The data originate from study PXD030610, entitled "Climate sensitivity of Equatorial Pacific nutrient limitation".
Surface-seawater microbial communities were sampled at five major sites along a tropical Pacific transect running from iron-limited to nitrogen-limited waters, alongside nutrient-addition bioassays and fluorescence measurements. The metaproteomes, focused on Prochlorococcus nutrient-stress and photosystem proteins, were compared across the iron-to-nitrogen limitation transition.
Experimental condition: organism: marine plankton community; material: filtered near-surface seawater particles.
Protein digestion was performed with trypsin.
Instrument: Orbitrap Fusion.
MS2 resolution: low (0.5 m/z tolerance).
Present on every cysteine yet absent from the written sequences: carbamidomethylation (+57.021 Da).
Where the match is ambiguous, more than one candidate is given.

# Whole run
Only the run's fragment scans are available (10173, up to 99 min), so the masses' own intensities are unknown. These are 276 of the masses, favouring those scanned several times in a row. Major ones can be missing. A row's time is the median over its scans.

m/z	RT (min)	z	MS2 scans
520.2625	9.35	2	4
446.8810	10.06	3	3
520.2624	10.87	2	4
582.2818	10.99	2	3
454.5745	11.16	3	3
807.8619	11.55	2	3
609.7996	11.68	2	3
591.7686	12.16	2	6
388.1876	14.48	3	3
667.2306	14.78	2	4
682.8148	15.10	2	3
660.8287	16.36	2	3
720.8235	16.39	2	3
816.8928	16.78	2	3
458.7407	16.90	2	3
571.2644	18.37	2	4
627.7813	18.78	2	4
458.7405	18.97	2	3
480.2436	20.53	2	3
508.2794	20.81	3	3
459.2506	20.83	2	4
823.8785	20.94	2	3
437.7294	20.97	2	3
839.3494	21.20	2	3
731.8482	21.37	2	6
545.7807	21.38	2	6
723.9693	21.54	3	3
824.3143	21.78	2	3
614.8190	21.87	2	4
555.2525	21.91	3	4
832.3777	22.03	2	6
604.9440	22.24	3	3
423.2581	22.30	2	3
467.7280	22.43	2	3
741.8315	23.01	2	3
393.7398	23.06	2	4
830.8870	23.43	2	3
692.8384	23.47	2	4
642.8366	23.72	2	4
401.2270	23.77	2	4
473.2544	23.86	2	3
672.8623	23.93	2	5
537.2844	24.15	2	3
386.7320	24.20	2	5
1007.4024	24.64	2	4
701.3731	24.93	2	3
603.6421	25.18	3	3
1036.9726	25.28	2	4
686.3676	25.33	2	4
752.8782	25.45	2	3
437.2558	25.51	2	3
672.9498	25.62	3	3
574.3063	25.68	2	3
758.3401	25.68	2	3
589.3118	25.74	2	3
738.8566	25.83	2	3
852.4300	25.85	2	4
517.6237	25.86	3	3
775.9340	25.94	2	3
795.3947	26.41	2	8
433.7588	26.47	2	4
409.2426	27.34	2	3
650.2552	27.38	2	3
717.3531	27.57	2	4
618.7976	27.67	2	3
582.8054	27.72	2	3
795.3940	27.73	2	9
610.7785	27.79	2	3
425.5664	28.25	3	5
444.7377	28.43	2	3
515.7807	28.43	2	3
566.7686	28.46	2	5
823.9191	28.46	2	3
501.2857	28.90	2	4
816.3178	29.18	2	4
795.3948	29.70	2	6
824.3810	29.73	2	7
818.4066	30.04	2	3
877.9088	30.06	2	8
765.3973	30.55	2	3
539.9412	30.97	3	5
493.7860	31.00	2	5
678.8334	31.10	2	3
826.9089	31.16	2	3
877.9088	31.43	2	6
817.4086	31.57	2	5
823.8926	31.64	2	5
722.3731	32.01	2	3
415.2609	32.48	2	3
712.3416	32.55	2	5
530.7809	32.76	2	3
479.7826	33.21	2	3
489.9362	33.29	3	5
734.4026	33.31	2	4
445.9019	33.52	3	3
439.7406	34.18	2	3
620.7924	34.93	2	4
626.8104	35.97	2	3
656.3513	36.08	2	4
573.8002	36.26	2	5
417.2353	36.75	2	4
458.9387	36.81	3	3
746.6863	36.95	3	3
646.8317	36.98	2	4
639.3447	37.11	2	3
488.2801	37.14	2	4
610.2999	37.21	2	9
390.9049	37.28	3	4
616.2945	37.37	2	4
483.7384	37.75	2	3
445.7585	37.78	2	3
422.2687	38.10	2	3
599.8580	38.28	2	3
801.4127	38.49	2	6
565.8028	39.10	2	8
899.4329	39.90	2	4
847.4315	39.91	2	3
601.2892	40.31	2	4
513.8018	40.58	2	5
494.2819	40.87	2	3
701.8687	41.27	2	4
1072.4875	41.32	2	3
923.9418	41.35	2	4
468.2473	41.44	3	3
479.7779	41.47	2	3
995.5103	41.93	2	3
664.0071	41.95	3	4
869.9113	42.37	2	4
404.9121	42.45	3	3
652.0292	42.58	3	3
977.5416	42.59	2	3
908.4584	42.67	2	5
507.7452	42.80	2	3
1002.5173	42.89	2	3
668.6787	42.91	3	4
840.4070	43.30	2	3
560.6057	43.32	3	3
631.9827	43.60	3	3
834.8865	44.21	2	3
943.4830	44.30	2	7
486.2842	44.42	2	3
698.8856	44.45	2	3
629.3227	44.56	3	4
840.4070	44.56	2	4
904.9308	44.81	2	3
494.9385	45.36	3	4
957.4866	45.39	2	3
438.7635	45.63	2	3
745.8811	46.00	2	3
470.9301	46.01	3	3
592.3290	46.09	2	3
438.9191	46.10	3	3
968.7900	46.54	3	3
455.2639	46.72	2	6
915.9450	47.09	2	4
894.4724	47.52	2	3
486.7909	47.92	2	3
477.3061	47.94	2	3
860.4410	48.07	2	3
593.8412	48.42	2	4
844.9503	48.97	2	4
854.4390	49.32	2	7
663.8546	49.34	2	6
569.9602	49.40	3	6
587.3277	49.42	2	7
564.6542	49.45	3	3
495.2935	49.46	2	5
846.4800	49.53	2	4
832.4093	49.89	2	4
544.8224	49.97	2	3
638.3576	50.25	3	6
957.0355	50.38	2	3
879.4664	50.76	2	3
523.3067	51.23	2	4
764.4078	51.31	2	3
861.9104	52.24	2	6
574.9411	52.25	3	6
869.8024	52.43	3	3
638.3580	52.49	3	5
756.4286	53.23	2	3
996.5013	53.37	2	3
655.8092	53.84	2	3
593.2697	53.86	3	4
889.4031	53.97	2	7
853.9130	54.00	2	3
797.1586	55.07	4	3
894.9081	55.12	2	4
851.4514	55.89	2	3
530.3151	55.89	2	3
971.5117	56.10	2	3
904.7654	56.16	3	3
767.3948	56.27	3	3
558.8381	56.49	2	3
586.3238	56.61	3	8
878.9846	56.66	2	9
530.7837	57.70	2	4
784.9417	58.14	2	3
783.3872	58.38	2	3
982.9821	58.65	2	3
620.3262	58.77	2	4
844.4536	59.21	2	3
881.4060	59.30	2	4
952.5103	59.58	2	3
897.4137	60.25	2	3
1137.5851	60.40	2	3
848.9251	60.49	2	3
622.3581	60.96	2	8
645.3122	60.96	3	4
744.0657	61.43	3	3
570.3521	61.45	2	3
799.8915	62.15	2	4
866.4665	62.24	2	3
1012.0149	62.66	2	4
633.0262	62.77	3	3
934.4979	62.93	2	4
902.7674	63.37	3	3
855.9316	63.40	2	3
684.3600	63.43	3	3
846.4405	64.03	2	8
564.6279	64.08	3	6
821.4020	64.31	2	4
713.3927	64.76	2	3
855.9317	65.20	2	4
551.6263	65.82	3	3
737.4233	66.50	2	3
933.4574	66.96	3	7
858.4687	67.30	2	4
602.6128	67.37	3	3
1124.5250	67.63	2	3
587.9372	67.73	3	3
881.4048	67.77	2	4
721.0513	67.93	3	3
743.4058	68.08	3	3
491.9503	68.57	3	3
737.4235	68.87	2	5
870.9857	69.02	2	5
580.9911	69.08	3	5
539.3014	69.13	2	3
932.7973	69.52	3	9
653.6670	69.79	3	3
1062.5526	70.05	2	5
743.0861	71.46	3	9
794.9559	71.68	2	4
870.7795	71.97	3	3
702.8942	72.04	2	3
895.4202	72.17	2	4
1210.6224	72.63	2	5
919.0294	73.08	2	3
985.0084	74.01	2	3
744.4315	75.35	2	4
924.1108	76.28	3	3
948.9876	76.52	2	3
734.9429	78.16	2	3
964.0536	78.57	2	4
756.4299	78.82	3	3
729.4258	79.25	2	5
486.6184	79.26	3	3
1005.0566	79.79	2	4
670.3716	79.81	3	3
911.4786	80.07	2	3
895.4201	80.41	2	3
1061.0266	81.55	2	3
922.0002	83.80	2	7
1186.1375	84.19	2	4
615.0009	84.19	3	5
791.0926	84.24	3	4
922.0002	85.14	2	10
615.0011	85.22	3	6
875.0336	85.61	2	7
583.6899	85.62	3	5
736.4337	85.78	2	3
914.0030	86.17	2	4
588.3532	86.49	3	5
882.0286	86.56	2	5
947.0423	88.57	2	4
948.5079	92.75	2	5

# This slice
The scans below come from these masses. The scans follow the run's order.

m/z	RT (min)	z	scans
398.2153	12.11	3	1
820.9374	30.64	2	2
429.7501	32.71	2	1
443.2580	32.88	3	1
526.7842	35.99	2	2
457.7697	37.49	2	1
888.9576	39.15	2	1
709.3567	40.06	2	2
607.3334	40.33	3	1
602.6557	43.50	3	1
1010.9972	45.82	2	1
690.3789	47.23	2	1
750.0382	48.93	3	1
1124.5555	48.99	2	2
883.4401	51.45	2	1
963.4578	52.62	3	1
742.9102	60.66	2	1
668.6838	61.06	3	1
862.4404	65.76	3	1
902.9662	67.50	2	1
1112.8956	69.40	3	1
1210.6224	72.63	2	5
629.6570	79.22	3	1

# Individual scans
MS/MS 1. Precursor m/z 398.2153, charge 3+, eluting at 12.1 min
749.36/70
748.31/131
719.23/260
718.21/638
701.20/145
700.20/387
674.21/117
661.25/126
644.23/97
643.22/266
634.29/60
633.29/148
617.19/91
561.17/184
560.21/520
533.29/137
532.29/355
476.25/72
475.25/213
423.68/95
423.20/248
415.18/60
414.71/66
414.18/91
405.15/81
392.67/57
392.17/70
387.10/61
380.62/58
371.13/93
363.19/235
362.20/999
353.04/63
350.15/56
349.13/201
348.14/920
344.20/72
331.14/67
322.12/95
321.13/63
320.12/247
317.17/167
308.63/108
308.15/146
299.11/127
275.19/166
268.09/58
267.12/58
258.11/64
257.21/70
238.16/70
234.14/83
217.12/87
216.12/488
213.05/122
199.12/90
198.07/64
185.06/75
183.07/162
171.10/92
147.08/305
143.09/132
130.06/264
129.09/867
Ranking:
#1 (pyro)-QVHPDTGISKK (0.99)
Interpreted peaks:
mz,ion
129.09,y1-H2O
147.08,y1
183.07,a2
238.16,y4(2+)
257.21,y2-H2O
275.19,y2
317.17,y6(2+)
320.12,a3
344.20,y3-H2O
348.14,b3
362.20,y3
363.19,y3+i
423.20,y8(2+)
475.25,y4
476.25,y4+i
532.29,y5
533.29,y5+i
560.21,b5
561.17,b5+i
633.29,y6
634.29,y6+i
643.22,b6-H2O
644.23,b6-H2O+i
661.25,b6
718.21,b7
719.23,b7+i
748.31,y7
749.36,y7+i

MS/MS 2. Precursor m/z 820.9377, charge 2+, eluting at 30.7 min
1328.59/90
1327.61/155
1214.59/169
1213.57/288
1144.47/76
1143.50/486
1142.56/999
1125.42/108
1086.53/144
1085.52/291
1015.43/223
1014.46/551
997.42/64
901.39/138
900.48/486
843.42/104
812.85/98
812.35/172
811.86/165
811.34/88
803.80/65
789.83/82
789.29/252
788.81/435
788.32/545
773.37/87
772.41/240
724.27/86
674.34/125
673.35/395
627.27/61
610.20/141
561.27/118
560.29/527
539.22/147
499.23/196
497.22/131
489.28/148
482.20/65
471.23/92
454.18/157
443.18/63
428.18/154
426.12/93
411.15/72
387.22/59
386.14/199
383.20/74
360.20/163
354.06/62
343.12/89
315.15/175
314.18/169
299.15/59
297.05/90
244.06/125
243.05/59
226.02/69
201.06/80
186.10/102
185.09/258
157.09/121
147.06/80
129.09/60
Ranking: unknown

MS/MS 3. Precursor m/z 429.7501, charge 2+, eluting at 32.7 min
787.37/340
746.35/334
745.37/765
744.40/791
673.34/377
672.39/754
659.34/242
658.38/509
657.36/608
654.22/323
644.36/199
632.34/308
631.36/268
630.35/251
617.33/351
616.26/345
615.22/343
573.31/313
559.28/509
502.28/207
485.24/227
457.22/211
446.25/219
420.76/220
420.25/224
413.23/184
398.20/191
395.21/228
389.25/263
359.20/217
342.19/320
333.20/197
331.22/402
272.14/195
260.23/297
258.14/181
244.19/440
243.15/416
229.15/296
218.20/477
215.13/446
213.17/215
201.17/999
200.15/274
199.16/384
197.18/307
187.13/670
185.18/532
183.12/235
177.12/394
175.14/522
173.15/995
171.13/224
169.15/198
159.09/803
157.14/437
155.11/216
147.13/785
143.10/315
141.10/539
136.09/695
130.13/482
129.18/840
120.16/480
Ranking: none found

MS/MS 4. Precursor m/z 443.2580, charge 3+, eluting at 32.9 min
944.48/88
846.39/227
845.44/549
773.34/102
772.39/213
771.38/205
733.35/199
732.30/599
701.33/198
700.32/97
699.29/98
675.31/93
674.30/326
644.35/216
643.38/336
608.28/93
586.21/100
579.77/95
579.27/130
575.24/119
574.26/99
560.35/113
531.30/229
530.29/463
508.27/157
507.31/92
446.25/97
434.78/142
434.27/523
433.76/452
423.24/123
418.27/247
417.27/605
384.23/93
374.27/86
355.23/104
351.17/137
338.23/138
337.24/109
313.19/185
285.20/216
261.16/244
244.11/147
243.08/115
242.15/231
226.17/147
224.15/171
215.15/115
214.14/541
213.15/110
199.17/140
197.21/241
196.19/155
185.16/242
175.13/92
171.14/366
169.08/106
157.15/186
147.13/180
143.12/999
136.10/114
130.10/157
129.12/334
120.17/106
Ranking:
#1 AVAAAVLGDAN(deam)KVK (0.95)
Interpreted peaks:
mz,ion
129.12,y1-H2O
143.12,a2
147.13,y1
171.14,b2
214.14,a3
224.15,b3-H2O
242.15,b3
313.19,b4
374.27,y3
384.23,b5
423.24,y8(2+)
508.27,y10(2+)
560.35,y5
579.27,y12(2+)
732.30,y7
733.35,y7+i
845.44,y8
846.39,y8+i
944.48,y9

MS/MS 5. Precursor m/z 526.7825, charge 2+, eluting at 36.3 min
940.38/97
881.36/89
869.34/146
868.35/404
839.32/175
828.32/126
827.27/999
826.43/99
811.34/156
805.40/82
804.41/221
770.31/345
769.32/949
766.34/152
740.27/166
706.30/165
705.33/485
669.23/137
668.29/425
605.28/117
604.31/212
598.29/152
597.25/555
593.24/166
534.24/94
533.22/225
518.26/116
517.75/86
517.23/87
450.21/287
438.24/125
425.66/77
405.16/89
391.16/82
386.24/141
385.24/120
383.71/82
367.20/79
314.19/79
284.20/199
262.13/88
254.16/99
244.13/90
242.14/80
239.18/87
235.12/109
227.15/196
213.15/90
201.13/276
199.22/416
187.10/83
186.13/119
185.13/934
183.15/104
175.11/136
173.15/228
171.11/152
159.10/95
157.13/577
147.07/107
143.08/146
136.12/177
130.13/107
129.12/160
Ranking:
#1 ALVTAFGAM(ox)R (0.99)
Interpreted peaks:
mz,ion
157.13,a2
175.11,y1
185.13,b2
284.20,b3
367.20,b4-H2O
385.24,b4
425.66,y8-H2O(2+)
438.24,b5-H2O
450.21,y4
517.75,precursor-H2O(2+)
597.25,y5
598.29,y5+i
668.29,y6
669.23,y6+i
769.32,y7
770.31,y7+i
868.35,y8
869.34,y8+i

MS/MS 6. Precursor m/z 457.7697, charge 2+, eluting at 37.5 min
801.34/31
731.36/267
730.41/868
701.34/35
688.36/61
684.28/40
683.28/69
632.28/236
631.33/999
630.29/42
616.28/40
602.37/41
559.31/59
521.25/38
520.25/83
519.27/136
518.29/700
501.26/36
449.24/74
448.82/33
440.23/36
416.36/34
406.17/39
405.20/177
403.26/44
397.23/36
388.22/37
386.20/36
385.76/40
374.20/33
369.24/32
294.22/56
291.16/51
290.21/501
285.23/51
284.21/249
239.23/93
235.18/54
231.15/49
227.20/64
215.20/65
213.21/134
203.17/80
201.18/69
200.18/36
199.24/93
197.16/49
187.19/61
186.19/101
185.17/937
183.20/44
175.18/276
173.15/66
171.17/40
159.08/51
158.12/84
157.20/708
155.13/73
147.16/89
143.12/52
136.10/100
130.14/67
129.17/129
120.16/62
Ranking: unassigned

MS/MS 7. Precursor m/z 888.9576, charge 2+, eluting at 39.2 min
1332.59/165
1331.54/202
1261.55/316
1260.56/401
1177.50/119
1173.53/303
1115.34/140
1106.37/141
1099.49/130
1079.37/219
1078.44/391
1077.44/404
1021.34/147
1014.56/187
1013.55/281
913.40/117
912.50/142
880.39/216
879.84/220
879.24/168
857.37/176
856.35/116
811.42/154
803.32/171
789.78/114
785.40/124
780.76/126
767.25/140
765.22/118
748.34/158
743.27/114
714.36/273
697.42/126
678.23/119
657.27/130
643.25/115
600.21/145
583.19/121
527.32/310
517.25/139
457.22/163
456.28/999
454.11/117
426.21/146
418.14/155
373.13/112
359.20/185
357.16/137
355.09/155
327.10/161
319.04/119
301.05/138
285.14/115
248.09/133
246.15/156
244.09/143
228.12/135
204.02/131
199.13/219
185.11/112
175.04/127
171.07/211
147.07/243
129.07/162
Ranking:
#1 VVSCASCTTNGLAPIVK (0.99)
Interpreted peaks:
mz,ion
129.07,y1-H2O
147.07,y1
171.07,a2
199.13,b2
228.12,y2-H2O
246.15,y2
359.20,y3
418.14,a4
456.28,y4
457.22,y4+i
517.25,b5
527.32,y5
697.42,y7
811.42,y8
879.84,precursor-H2O(2+)
912.50,y9
1013.55,y10
1014.56,y10+i
1173.53,y11
1260.56,y12
1261.55,y12+i
1331.54,y13
1332.59,y13+i

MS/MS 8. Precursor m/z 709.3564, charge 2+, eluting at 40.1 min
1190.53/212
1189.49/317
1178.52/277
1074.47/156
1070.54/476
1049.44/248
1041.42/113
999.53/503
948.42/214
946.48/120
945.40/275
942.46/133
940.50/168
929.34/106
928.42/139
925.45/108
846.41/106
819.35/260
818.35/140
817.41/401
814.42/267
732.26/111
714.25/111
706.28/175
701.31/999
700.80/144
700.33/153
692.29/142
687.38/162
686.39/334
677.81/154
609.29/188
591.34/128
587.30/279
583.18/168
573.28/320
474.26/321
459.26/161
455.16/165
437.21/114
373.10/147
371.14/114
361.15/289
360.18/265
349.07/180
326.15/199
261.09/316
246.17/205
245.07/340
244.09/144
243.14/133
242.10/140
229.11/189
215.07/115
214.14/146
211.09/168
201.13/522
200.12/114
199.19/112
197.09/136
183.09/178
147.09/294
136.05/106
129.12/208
Ranking:
#1 EVDEQMLNVVNK (0.99)
Interpreted peaks:
mz,ion
129.12,y1-H2O
147.09,y1
201.13,a2
211.09,b2-H2O
229.11,b2
244.09,y2-NH3
261.09,y2
326.15,b3-H2O
360.18,y3
455.16,b4-H2O
459.26,y4
573.28,y5
583.18,b5-H2O
686.39,y6
687.38,y6+i
700.33,precursor-H2O(2+)
701.31,precursor-NH3(2+)
714.25,b6-H2O
732.26,b6
817.41,y7
818.35,y7+i
928.42,y8-NH3
929.34,y8-NH3+i
945.40,y8
946.48,y8+i
1041.42,b9-NH3
1074.47,y9
1189.49,y10
1190.53,y10+i

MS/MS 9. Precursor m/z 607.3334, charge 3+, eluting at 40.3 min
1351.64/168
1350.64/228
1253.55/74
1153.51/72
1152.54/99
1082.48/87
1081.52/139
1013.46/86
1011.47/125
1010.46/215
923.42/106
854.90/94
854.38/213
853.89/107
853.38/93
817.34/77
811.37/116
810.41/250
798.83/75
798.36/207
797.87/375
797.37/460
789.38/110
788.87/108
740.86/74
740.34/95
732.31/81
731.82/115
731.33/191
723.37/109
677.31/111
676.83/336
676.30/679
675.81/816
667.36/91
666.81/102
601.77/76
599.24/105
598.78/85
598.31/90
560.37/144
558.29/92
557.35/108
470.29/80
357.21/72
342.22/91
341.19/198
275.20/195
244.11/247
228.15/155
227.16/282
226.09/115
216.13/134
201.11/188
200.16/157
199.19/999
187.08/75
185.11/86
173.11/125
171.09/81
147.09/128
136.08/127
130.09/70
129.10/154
Ranking: no confident match

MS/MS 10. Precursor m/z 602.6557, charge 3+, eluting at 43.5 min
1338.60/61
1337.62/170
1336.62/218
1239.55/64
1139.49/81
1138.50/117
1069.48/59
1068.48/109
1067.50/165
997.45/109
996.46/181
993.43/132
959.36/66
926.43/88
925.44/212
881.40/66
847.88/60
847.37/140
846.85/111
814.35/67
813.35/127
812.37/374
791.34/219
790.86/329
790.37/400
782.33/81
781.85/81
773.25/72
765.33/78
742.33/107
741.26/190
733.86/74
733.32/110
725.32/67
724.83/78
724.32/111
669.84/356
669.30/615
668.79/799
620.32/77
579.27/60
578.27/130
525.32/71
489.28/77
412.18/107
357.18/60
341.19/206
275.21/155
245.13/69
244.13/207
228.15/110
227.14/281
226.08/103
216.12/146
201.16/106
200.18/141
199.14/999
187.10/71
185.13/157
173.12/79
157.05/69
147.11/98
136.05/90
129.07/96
Ranking:
#1 IINEPTAAAIAYGMDKK (0.99)
Interpreted peaks:
mz,ion
129.07,y1-H2O
136.05,imm Y
147.11,y1
199.14,a2
227.14,b2
275.21,y2
341.19,b3
525.32,y10-H2O(2+)
578.27,y5
579.27,y5+i
620.32,y12(2+)
668.79,y13(2+)
724.32,y6-NH3 or y14-H2O(2+)
733.32,y14(2+)
741.26,y6
742.33,y6+i
781.85,y15-NH3(2+) or y15-H2O(2+)
790.37,y15(2+)
812.37,y7
813.35,y7+i
847.37,y16(2+)
881.40,b9
925.44,y8
926.43,y8+i
996.46,y9
997.45,y9+i
1067.50,y10
1068.48,y10+i
1138.50,y11
1139.49,y11+i
1239.55,y12
1336.62,y13
1337.62,y13+i

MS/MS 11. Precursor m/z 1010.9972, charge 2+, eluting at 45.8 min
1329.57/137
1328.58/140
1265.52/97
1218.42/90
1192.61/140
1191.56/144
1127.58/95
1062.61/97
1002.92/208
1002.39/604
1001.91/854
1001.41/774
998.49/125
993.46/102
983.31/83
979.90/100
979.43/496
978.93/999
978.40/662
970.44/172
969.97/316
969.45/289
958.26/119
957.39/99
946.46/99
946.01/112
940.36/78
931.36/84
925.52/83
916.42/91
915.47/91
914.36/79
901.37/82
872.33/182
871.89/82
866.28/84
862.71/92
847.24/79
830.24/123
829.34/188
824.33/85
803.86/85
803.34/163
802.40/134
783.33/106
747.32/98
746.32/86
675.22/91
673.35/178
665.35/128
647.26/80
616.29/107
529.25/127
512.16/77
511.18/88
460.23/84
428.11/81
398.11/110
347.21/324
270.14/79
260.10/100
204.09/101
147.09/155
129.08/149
Ranking:
#1 EGNDLYHEM(ox)IEGGVISLK isolated at M+1 (0.99)
Interpreted peaks:
mz,ion
129.08,y1-H2O
147.09,y1
260.10,y2
347.21,y3
398.11,b4-H2O
460.23,y4
511.18,b5-H2O
529.25,b5
616.29,y6
673.35,y7
675.22,b6-NH3
746.32,y13(2+)
802.40,y8
829.34,b7
830.24,b7+i
915.47,y9
940.36,b8-H2O
946.01,y17(2+)
958.26,b8
1001.91,precursor-H2O(2+)
1062.61,y10
1191.56,y11
1218.42,b10
1328.58,y12
1329.57,y12+i

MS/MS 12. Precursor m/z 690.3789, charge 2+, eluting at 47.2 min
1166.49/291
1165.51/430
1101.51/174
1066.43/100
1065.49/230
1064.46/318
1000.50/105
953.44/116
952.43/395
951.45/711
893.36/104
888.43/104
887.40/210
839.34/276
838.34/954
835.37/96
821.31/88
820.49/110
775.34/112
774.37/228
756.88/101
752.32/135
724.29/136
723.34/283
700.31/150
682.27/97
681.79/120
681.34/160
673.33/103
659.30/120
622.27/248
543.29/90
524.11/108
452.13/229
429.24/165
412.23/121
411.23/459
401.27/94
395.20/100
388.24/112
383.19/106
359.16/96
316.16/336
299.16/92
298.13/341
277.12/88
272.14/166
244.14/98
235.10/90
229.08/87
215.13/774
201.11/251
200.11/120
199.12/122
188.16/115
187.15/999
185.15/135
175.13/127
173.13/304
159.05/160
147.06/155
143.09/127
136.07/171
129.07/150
Ranking:
#1 TLTLLDTGIGM(ox)TK (0.50)
#2 TLTIIDTGIGM(ox)TK (0.50)
Interpreted peaks, assuming the first:
mz,ion
129.07,y1-H2O
147.06,y1
187.15,a2
215.13,b2
298.13,b3-H2O
316.16,b3
395.20,y3
401.27,a4
411.23,b4-H2O
412.23,b4-H2O+i
429.24,b4
452.13,y4
622.27,y6
681.34,precursor-H2O(2+)
723.34,y7
724.29,y7+i
838.34,y8
839.34,y8+i
951.45,y9
952.43,y9+i
1064.46,y10
1065.49,y10+i
1165.51,y11
1166.49,y11+i

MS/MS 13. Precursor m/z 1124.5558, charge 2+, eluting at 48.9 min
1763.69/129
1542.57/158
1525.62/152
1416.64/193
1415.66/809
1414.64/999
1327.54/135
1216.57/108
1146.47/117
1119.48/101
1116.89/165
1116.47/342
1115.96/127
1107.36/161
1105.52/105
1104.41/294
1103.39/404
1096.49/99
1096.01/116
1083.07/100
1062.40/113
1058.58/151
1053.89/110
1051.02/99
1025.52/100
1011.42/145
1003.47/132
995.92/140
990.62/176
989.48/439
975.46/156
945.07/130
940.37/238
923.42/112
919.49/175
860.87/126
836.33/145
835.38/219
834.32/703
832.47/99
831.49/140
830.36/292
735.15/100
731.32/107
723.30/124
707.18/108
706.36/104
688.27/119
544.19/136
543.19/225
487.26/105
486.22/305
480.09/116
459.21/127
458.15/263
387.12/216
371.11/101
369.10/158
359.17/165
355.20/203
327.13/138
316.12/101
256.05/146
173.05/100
Ranking:
#1 MPSAVGYQPTLGTDVGELQER (0.99)
Interpreted peaks:
mz,ion
316.12,b3
359.17,a4
369.10,b4-H2O
387.12,b4
458.15,a5
486.22,b5
487.26,b5+i
543.19,b6
688.27,b7-H2O
706.36,b7
731.32,y6
830.36,y7
831.49,y7+i
834.32,b8
835.38,b8+i
1103.39,y10
1104.41,y10+i
1116.47,precursor-NH3(2+)
1216.57,y11
1414.64,y13
1415.66,y13+i
1542.57,y14

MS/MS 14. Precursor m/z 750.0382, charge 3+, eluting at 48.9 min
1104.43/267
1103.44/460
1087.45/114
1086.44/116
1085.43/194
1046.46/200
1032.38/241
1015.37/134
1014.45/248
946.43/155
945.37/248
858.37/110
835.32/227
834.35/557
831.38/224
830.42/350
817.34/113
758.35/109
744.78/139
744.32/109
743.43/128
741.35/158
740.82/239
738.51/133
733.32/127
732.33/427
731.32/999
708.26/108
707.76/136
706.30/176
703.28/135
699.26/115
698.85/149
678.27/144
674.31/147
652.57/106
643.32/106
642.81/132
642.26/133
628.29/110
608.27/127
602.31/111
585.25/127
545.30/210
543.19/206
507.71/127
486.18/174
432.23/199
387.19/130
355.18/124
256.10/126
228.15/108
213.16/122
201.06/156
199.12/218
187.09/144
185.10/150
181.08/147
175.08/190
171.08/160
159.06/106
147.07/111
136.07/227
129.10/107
The same neutral mass as scan 13, in a different charge state and at about the same time. Recurring here: scan 13's b4, b5, b6, b7, b8, y6, y7 and y10.
Ranking:
#1 MPSAVGYQPTLGTDVGELQER (0.99)
Interpreted peaks:
mz,ion
136.07,imm Y
175.08,y1
201.06,a2
387.19,b4
432.23,y3
486.18,b5
507.71,b10-H2O(2+)
543.19,b6
545.30,y4
652.57,b13(2+)
674.31,y5
678.27,a7
706.30,b7
707.76,y13(2+)
731.32,y6
732.33,y6+i
817.34,b8-NH3
830.42,y7
831.38,y7+i
834.35,b8
835.32,b8+i
945.37,y8
946.43,y8+i
1014.45,b10-H2O
1015.37,b10-H2O+i
1032.38,b10
1046.46,y9
1103.44,y10
1104.43,y10+i

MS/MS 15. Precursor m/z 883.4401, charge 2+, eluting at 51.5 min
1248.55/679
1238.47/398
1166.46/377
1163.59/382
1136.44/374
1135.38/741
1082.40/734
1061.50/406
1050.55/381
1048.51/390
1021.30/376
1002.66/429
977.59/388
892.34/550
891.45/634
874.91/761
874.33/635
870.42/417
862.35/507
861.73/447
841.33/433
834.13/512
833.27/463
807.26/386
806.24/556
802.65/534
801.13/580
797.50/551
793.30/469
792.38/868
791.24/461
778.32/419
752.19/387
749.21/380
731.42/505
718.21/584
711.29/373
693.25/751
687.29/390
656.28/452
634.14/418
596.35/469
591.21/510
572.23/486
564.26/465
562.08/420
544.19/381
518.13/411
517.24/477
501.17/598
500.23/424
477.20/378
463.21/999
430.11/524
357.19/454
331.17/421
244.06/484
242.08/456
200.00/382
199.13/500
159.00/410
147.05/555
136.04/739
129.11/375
Ranking:
#1 ISTSEIDEVVMVGGSSR (0.90)
Interpreted peaks:
mz,ion
463.21,y5
562.08,y6
693.25,y7
792.38,y8
793.30,y8+i
874.33,precursor-H2O(2+)
891.45,y9
1135.38,y11
1136.44,y11+i
1248.55,y12

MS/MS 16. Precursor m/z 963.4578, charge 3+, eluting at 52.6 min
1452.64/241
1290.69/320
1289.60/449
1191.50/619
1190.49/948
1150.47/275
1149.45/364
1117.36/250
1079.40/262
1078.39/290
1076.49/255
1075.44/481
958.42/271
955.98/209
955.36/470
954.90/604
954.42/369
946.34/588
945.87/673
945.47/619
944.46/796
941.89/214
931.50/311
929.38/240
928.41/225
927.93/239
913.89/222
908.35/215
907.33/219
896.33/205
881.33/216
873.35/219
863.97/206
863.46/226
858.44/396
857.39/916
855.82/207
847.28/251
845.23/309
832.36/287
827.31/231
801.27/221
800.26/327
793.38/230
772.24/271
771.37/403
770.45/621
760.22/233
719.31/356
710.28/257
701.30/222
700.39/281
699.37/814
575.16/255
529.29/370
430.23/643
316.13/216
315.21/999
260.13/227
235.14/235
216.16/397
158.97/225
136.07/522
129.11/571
Ranking:
#1 SKPFNDGFNAATGEYVDMSSAGIVDPAK (0.99)
Interpreted peaks:
mz,ion
129.11,y1-H2O
136.07,imm Y
216.16,b2
315.21,y3
430.23,y4
529.29,y5
575.16,b11(2+)
699.37,y7
700.39,y7+i
710.28,b14-NH3(2+) or b14-H2O(2+)
719.31,b14(2+)
770.45,y8
771.37,y8+i
800.26,b15(2+)
857.39,y9
858.44,y9+i
907.33,b17(2+)
941.89,y19(2+)
944.46,y10
1075.44,y11
1076.49,y11+i
1078.39,b10
1149.45,b11
1150.47,b11+i
1190.49,y12
1191.50,y12+i
1289.60,y13
1290.69,y13+i
1452.64,y14

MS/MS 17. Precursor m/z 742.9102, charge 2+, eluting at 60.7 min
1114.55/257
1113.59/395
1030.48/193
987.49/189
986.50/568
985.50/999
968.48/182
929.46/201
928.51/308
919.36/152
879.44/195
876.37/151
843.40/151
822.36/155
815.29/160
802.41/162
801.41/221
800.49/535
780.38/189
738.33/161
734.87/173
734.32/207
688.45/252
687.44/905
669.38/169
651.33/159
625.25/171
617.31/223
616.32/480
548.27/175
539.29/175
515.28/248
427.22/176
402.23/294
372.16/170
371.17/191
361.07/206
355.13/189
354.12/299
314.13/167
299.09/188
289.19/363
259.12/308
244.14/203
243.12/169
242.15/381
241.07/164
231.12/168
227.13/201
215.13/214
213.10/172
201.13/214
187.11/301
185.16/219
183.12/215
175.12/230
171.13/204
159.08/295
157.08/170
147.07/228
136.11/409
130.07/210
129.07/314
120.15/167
Ranking:
#1 EELQGQIATLLGGR (0.99)
Interpreted peaks:
mz,ion
157.08,y1-H2O
175.12,y1
215.13,y2-NH3
231.12,a2
241.07,b2-H2O
259.12,b2
289.19,y3
354.12,b3-H2O
372.16,b3
402.23,y4
515.28,y5
539.29,b5-H2O
616.32,y6
617.31,y6+i
669.38,y7-H2O or y13-H2O(2+)
687.44,y7
688.45,y7+i
780.38,b7-H2O
800.49,y8
801.41,y8+i
928.51,y9
929.46,y9+i
985.50,y10
986.50,y10+i
1113.59,y11
1114.55,y11+i

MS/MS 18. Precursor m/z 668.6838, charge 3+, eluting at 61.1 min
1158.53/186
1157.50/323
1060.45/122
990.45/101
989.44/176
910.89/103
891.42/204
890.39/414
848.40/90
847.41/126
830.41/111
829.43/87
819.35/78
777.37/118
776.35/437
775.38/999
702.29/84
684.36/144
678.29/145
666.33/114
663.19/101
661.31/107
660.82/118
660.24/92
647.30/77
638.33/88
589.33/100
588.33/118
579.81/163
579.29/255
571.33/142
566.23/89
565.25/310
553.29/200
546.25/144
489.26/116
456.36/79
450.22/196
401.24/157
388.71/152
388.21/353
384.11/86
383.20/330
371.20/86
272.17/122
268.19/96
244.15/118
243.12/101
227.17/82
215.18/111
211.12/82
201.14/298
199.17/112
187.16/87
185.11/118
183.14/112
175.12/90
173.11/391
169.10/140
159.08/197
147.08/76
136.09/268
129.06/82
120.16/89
Ranking: not identified

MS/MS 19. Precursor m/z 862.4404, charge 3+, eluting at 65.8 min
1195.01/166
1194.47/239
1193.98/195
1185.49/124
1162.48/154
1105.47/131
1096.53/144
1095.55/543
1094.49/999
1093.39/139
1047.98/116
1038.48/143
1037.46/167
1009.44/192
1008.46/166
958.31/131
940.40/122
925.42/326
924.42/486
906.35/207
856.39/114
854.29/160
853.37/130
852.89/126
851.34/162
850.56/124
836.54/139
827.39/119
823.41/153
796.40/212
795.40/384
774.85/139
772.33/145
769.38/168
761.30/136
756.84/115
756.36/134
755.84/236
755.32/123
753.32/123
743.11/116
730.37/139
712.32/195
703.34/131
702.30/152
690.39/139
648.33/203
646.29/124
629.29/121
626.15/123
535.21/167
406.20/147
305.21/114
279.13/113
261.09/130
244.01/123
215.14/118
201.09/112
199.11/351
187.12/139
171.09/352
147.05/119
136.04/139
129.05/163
Ranking:
#1 VVSTEQGKEFADSLGIEFLETSAK (0.99)
Interpreted peaks:
mz,ion
129.05,y1-H2O
147.05,y1
171.09,a2
199.11,b2
201.09,y2-NH3
305.21,y3
406.20,y4
535.21,y5
629.29,y17(3+)
646.29,b12(2+)
648.33,y6
774.85,b15(2+)
795.40,y7
796.40,y7+i
856.39,precursor-H2O(3+)
924.42,y8
925.42,y8+i
940.40,b9-H2O
1037.46,y9
1094.49,y10
1095.55,y10+i
1105.47,b10
1193.98,y22(2+)

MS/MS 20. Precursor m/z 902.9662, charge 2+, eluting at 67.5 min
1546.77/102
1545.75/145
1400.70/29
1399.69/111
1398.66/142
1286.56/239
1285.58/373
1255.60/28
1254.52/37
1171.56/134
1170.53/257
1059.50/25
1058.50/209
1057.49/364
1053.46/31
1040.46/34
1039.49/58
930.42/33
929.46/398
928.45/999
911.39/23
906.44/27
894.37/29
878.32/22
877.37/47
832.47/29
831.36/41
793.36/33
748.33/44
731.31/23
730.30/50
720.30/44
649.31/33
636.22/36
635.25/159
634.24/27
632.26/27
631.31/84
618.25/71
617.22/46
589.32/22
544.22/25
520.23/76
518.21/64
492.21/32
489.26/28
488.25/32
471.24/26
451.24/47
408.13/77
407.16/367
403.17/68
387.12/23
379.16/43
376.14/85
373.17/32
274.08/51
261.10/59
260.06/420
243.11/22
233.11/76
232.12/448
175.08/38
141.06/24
Ranking: no peptide assigned

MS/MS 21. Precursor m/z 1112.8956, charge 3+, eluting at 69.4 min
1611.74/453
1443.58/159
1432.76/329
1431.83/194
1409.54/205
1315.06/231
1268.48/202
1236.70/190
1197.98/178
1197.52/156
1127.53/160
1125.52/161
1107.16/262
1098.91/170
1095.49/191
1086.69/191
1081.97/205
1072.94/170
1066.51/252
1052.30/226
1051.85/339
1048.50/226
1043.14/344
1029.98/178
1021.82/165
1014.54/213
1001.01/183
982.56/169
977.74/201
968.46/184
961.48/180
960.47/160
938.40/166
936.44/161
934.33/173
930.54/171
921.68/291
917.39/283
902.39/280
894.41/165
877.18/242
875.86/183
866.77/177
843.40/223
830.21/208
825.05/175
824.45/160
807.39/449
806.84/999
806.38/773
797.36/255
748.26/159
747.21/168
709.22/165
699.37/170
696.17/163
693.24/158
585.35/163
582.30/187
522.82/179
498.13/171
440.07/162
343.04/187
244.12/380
Ranking: none found

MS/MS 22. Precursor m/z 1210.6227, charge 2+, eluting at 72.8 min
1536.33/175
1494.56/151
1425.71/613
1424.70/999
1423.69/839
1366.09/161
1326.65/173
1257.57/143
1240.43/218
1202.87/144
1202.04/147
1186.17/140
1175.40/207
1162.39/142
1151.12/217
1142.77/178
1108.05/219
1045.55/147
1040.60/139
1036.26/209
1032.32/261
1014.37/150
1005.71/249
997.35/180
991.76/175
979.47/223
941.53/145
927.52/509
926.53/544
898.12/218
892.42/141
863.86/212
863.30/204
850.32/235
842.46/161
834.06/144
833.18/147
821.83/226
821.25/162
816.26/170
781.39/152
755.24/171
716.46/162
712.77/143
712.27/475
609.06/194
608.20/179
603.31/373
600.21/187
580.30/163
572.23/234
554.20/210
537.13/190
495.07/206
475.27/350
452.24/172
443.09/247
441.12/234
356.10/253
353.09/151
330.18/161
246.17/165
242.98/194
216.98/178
Ranking: unknown

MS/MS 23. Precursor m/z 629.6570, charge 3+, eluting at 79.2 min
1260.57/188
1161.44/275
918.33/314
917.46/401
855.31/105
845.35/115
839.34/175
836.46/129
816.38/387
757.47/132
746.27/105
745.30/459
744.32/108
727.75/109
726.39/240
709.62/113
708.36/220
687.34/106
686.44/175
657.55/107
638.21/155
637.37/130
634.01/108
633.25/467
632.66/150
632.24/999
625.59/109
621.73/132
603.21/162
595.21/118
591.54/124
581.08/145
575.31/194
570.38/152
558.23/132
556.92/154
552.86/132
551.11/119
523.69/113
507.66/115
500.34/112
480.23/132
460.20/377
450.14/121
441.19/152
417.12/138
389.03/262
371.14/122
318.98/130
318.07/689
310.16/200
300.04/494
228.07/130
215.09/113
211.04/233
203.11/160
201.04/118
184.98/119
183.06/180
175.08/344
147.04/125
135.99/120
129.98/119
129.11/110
Ranking:
#1 DSDVPIVMLTALGDVADR (0.99)
Interpreted peaks:
mz,ion
175.08,y1
184.98,b2-H2O
203.11,b2
300.04,b3-H2O
318.07,b3
417.12,b4
460.20,y4
558.23,y5-NH3
575.31,y5
632.24,y6
708.36,b7-H2O
726.39,b7
745.30,y7
746.27,y7+i
816.38,y8
839.34,b8-H2O
917.46,y9
1161.44,y11
1260.57,y12

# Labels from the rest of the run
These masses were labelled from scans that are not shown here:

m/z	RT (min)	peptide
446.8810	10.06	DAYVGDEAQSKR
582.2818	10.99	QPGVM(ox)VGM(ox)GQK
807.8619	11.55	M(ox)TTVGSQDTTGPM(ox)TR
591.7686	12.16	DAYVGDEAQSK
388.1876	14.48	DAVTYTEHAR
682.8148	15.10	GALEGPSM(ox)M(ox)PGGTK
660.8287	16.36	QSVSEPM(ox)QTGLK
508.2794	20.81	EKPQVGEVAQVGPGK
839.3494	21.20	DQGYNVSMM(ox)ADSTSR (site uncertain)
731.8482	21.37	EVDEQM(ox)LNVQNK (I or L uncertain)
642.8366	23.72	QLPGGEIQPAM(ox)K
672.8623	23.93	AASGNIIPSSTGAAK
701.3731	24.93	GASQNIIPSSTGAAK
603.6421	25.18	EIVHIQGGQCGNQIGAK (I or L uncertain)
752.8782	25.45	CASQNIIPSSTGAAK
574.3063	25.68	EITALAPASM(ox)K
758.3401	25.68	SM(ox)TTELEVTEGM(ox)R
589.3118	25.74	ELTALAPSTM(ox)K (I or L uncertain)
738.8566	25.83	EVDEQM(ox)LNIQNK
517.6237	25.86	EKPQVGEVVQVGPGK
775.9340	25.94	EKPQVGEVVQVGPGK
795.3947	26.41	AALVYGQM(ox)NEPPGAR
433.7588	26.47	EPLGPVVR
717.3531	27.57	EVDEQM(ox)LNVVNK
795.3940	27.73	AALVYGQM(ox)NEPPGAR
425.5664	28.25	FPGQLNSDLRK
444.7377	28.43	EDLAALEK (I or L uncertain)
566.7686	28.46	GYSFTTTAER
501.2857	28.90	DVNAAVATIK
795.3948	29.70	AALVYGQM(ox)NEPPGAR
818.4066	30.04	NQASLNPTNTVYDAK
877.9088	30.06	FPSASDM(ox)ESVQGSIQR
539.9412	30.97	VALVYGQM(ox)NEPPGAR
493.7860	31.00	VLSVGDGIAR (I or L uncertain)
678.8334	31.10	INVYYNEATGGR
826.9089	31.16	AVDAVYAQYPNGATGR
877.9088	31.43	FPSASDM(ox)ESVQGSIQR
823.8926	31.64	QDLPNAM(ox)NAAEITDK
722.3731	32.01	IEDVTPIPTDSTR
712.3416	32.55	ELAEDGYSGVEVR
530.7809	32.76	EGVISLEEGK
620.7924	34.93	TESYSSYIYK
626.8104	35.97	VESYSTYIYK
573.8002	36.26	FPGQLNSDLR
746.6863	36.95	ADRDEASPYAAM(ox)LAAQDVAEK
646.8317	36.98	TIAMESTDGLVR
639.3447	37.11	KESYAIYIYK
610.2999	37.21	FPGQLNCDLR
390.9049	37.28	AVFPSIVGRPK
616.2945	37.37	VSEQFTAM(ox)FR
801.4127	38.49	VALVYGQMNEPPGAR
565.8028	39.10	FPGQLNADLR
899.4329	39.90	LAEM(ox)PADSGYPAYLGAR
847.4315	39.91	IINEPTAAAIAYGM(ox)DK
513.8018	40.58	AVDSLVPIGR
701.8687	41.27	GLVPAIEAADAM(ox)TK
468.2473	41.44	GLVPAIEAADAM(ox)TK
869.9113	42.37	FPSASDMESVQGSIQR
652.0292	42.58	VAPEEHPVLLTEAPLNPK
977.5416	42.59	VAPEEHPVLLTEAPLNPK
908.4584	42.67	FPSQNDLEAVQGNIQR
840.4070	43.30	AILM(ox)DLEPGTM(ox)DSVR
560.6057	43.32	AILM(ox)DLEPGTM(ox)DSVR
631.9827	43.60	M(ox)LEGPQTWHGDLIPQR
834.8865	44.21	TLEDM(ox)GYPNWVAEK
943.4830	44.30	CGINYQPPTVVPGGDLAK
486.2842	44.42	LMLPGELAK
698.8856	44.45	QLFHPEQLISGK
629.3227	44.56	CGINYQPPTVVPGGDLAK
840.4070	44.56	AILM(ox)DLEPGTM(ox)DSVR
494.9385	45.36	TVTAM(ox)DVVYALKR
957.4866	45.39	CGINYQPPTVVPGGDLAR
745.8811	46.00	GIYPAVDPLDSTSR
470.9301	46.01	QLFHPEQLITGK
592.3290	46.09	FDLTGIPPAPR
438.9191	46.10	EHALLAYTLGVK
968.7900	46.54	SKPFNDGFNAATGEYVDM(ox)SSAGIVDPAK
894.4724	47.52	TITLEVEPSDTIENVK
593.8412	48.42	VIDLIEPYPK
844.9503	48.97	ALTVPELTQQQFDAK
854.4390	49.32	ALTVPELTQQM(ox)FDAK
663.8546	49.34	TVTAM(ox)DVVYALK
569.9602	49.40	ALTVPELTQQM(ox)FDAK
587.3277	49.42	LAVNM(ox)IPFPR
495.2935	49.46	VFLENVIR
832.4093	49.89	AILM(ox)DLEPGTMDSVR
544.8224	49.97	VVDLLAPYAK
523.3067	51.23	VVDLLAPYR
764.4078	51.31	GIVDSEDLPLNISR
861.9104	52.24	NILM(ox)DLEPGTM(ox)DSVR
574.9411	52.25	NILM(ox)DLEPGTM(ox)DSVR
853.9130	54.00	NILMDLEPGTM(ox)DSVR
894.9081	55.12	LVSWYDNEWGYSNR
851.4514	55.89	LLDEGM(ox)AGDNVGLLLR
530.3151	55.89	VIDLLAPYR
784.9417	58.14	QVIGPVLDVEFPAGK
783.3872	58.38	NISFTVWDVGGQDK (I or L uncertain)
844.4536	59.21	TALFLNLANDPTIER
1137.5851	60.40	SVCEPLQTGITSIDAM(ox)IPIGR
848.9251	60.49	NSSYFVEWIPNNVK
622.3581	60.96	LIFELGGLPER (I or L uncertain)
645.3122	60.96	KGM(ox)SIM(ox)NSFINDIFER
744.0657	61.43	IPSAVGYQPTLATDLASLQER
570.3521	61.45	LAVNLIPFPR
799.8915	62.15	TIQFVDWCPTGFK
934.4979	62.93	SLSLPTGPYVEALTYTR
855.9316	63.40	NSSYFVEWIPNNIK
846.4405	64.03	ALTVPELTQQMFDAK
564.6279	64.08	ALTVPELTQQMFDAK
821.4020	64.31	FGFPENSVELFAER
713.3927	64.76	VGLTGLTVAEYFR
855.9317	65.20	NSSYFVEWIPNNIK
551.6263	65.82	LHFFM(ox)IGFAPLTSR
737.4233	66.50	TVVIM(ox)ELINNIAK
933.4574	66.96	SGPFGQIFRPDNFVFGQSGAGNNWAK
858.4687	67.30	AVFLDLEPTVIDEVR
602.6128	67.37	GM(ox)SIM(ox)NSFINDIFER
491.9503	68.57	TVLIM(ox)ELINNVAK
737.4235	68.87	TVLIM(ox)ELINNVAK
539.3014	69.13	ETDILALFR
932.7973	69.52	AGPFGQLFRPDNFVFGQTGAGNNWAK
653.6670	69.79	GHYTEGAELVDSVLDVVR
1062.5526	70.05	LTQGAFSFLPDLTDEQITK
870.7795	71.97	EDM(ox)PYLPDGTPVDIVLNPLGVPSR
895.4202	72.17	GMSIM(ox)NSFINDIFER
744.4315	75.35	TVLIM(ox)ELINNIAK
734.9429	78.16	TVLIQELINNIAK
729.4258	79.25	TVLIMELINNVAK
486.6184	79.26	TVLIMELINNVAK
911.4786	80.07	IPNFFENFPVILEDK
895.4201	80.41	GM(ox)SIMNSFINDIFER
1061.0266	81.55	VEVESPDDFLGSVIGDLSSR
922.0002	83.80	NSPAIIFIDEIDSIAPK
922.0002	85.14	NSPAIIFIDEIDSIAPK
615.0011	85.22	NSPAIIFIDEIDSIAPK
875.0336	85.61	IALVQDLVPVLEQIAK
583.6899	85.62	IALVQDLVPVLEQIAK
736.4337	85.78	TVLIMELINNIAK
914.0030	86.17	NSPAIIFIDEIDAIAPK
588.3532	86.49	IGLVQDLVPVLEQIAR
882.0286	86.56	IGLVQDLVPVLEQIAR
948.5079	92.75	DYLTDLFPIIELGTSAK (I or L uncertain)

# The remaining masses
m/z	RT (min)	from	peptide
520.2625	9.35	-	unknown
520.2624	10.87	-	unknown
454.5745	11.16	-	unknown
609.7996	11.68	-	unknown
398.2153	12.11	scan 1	(pyro)-QVHPDTGISKK
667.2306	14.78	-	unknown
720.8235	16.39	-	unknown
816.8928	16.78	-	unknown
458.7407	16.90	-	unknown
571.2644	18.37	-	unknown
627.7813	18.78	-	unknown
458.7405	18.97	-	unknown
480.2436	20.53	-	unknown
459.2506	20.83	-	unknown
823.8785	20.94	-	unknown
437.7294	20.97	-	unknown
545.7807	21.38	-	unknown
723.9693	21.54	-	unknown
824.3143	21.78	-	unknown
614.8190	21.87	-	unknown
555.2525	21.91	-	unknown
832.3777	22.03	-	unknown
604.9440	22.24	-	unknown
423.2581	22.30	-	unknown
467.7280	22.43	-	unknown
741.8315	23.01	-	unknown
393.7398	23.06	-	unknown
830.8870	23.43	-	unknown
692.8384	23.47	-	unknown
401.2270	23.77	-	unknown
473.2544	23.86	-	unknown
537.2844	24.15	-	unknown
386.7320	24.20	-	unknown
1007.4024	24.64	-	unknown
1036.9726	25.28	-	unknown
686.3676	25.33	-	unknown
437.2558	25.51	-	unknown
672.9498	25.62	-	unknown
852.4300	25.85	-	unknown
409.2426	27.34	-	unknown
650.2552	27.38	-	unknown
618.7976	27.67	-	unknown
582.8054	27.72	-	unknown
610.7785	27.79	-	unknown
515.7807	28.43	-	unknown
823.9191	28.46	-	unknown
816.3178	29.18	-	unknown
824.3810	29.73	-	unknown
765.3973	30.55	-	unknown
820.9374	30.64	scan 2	unknown
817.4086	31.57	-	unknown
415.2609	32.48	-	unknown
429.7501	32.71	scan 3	unknown
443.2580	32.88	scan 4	AVAAAVLGDAN(deam)KVK
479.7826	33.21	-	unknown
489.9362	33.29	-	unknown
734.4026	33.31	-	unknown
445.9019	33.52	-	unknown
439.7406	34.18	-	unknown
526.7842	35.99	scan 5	ALVTAFGAM(ox)R
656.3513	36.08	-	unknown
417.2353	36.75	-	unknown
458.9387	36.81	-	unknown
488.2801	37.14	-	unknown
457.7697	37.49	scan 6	unknown
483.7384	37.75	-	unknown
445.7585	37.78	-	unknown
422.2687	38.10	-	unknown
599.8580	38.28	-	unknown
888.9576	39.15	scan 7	VVSCASCTTNGLAPIVK
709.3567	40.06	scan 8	EVDEQMLNVVNK
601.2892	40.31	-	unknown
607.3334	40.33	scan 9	unknown
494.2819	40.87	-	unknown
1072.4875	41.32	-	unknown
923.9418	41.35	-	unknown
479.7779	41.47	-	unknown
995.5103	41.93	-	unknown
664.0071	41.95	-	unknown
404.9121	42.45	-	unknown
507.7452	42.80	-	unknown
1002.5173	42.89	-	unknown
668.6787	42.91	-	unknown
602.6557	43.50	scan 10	IINEPTAAAIAYGMDKK
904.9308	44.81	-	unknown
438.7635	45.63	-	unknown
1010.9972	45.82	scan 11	EGNDLYHEM(ox)IEGGVISLK isolated at M+1
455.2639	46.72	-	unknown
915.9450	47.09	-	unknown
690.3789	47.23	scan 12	TLTLLDTGIGM(ox)TK (I or L uncertain)
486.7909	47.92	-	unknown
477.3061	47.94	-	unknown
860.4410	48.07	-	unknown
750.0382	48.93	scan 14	MPSAVGYQPTLGTDVGELQER
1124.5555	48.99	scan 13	MPSAVGYQPTLGTDVGELQER
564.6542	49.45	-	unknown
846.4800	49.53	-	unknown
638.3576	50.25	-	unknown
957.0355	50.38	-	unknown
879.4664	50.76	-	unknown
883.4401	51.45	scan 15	ISTSEIDEVVMVGGSSR
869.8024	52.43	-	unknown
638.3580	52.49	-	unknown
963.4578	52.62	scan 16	SKPFNDGFNAATGEYVDMSSAGIVDPAK
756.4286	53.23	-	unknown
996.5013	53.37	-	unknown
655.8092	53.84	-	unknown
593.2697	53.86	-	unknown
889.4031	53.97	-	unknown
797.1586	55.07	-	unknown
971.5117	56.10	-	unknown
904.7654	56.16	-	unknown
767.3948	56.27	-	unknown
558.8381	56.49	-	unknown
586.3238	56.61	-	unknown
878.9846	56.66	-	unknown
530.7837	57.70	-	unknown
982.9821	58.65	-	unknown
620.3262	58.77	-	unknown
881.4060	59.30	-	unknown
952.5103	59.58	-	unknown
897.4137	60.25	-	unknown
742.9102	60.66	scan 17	EELQGQIATLLGGR
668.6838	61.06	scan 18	unknown
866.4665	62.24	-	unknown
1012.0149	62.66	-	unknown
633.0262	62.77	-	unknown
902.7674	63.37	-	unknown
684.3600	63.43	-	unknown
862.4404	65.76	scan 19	VVSTEQGKEFADSLGIEFLETSAK
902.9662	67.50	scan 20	unknown
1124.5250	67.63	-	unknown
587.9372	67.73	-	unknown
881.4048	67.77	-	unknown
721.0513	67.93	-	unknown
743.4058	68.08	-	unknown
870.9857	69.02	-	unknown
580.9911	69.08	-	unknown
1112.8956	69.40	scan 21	unknown
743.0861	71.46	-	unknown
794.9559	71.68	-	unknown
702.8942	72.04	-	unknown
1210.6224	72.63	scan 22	unknown
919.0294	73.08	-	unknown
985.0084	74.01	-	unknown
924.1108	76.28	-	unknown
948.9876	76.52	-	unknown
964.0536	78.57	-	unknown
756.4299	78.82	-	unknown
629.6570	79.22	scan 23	DSDVPIVMLTALGDVADR
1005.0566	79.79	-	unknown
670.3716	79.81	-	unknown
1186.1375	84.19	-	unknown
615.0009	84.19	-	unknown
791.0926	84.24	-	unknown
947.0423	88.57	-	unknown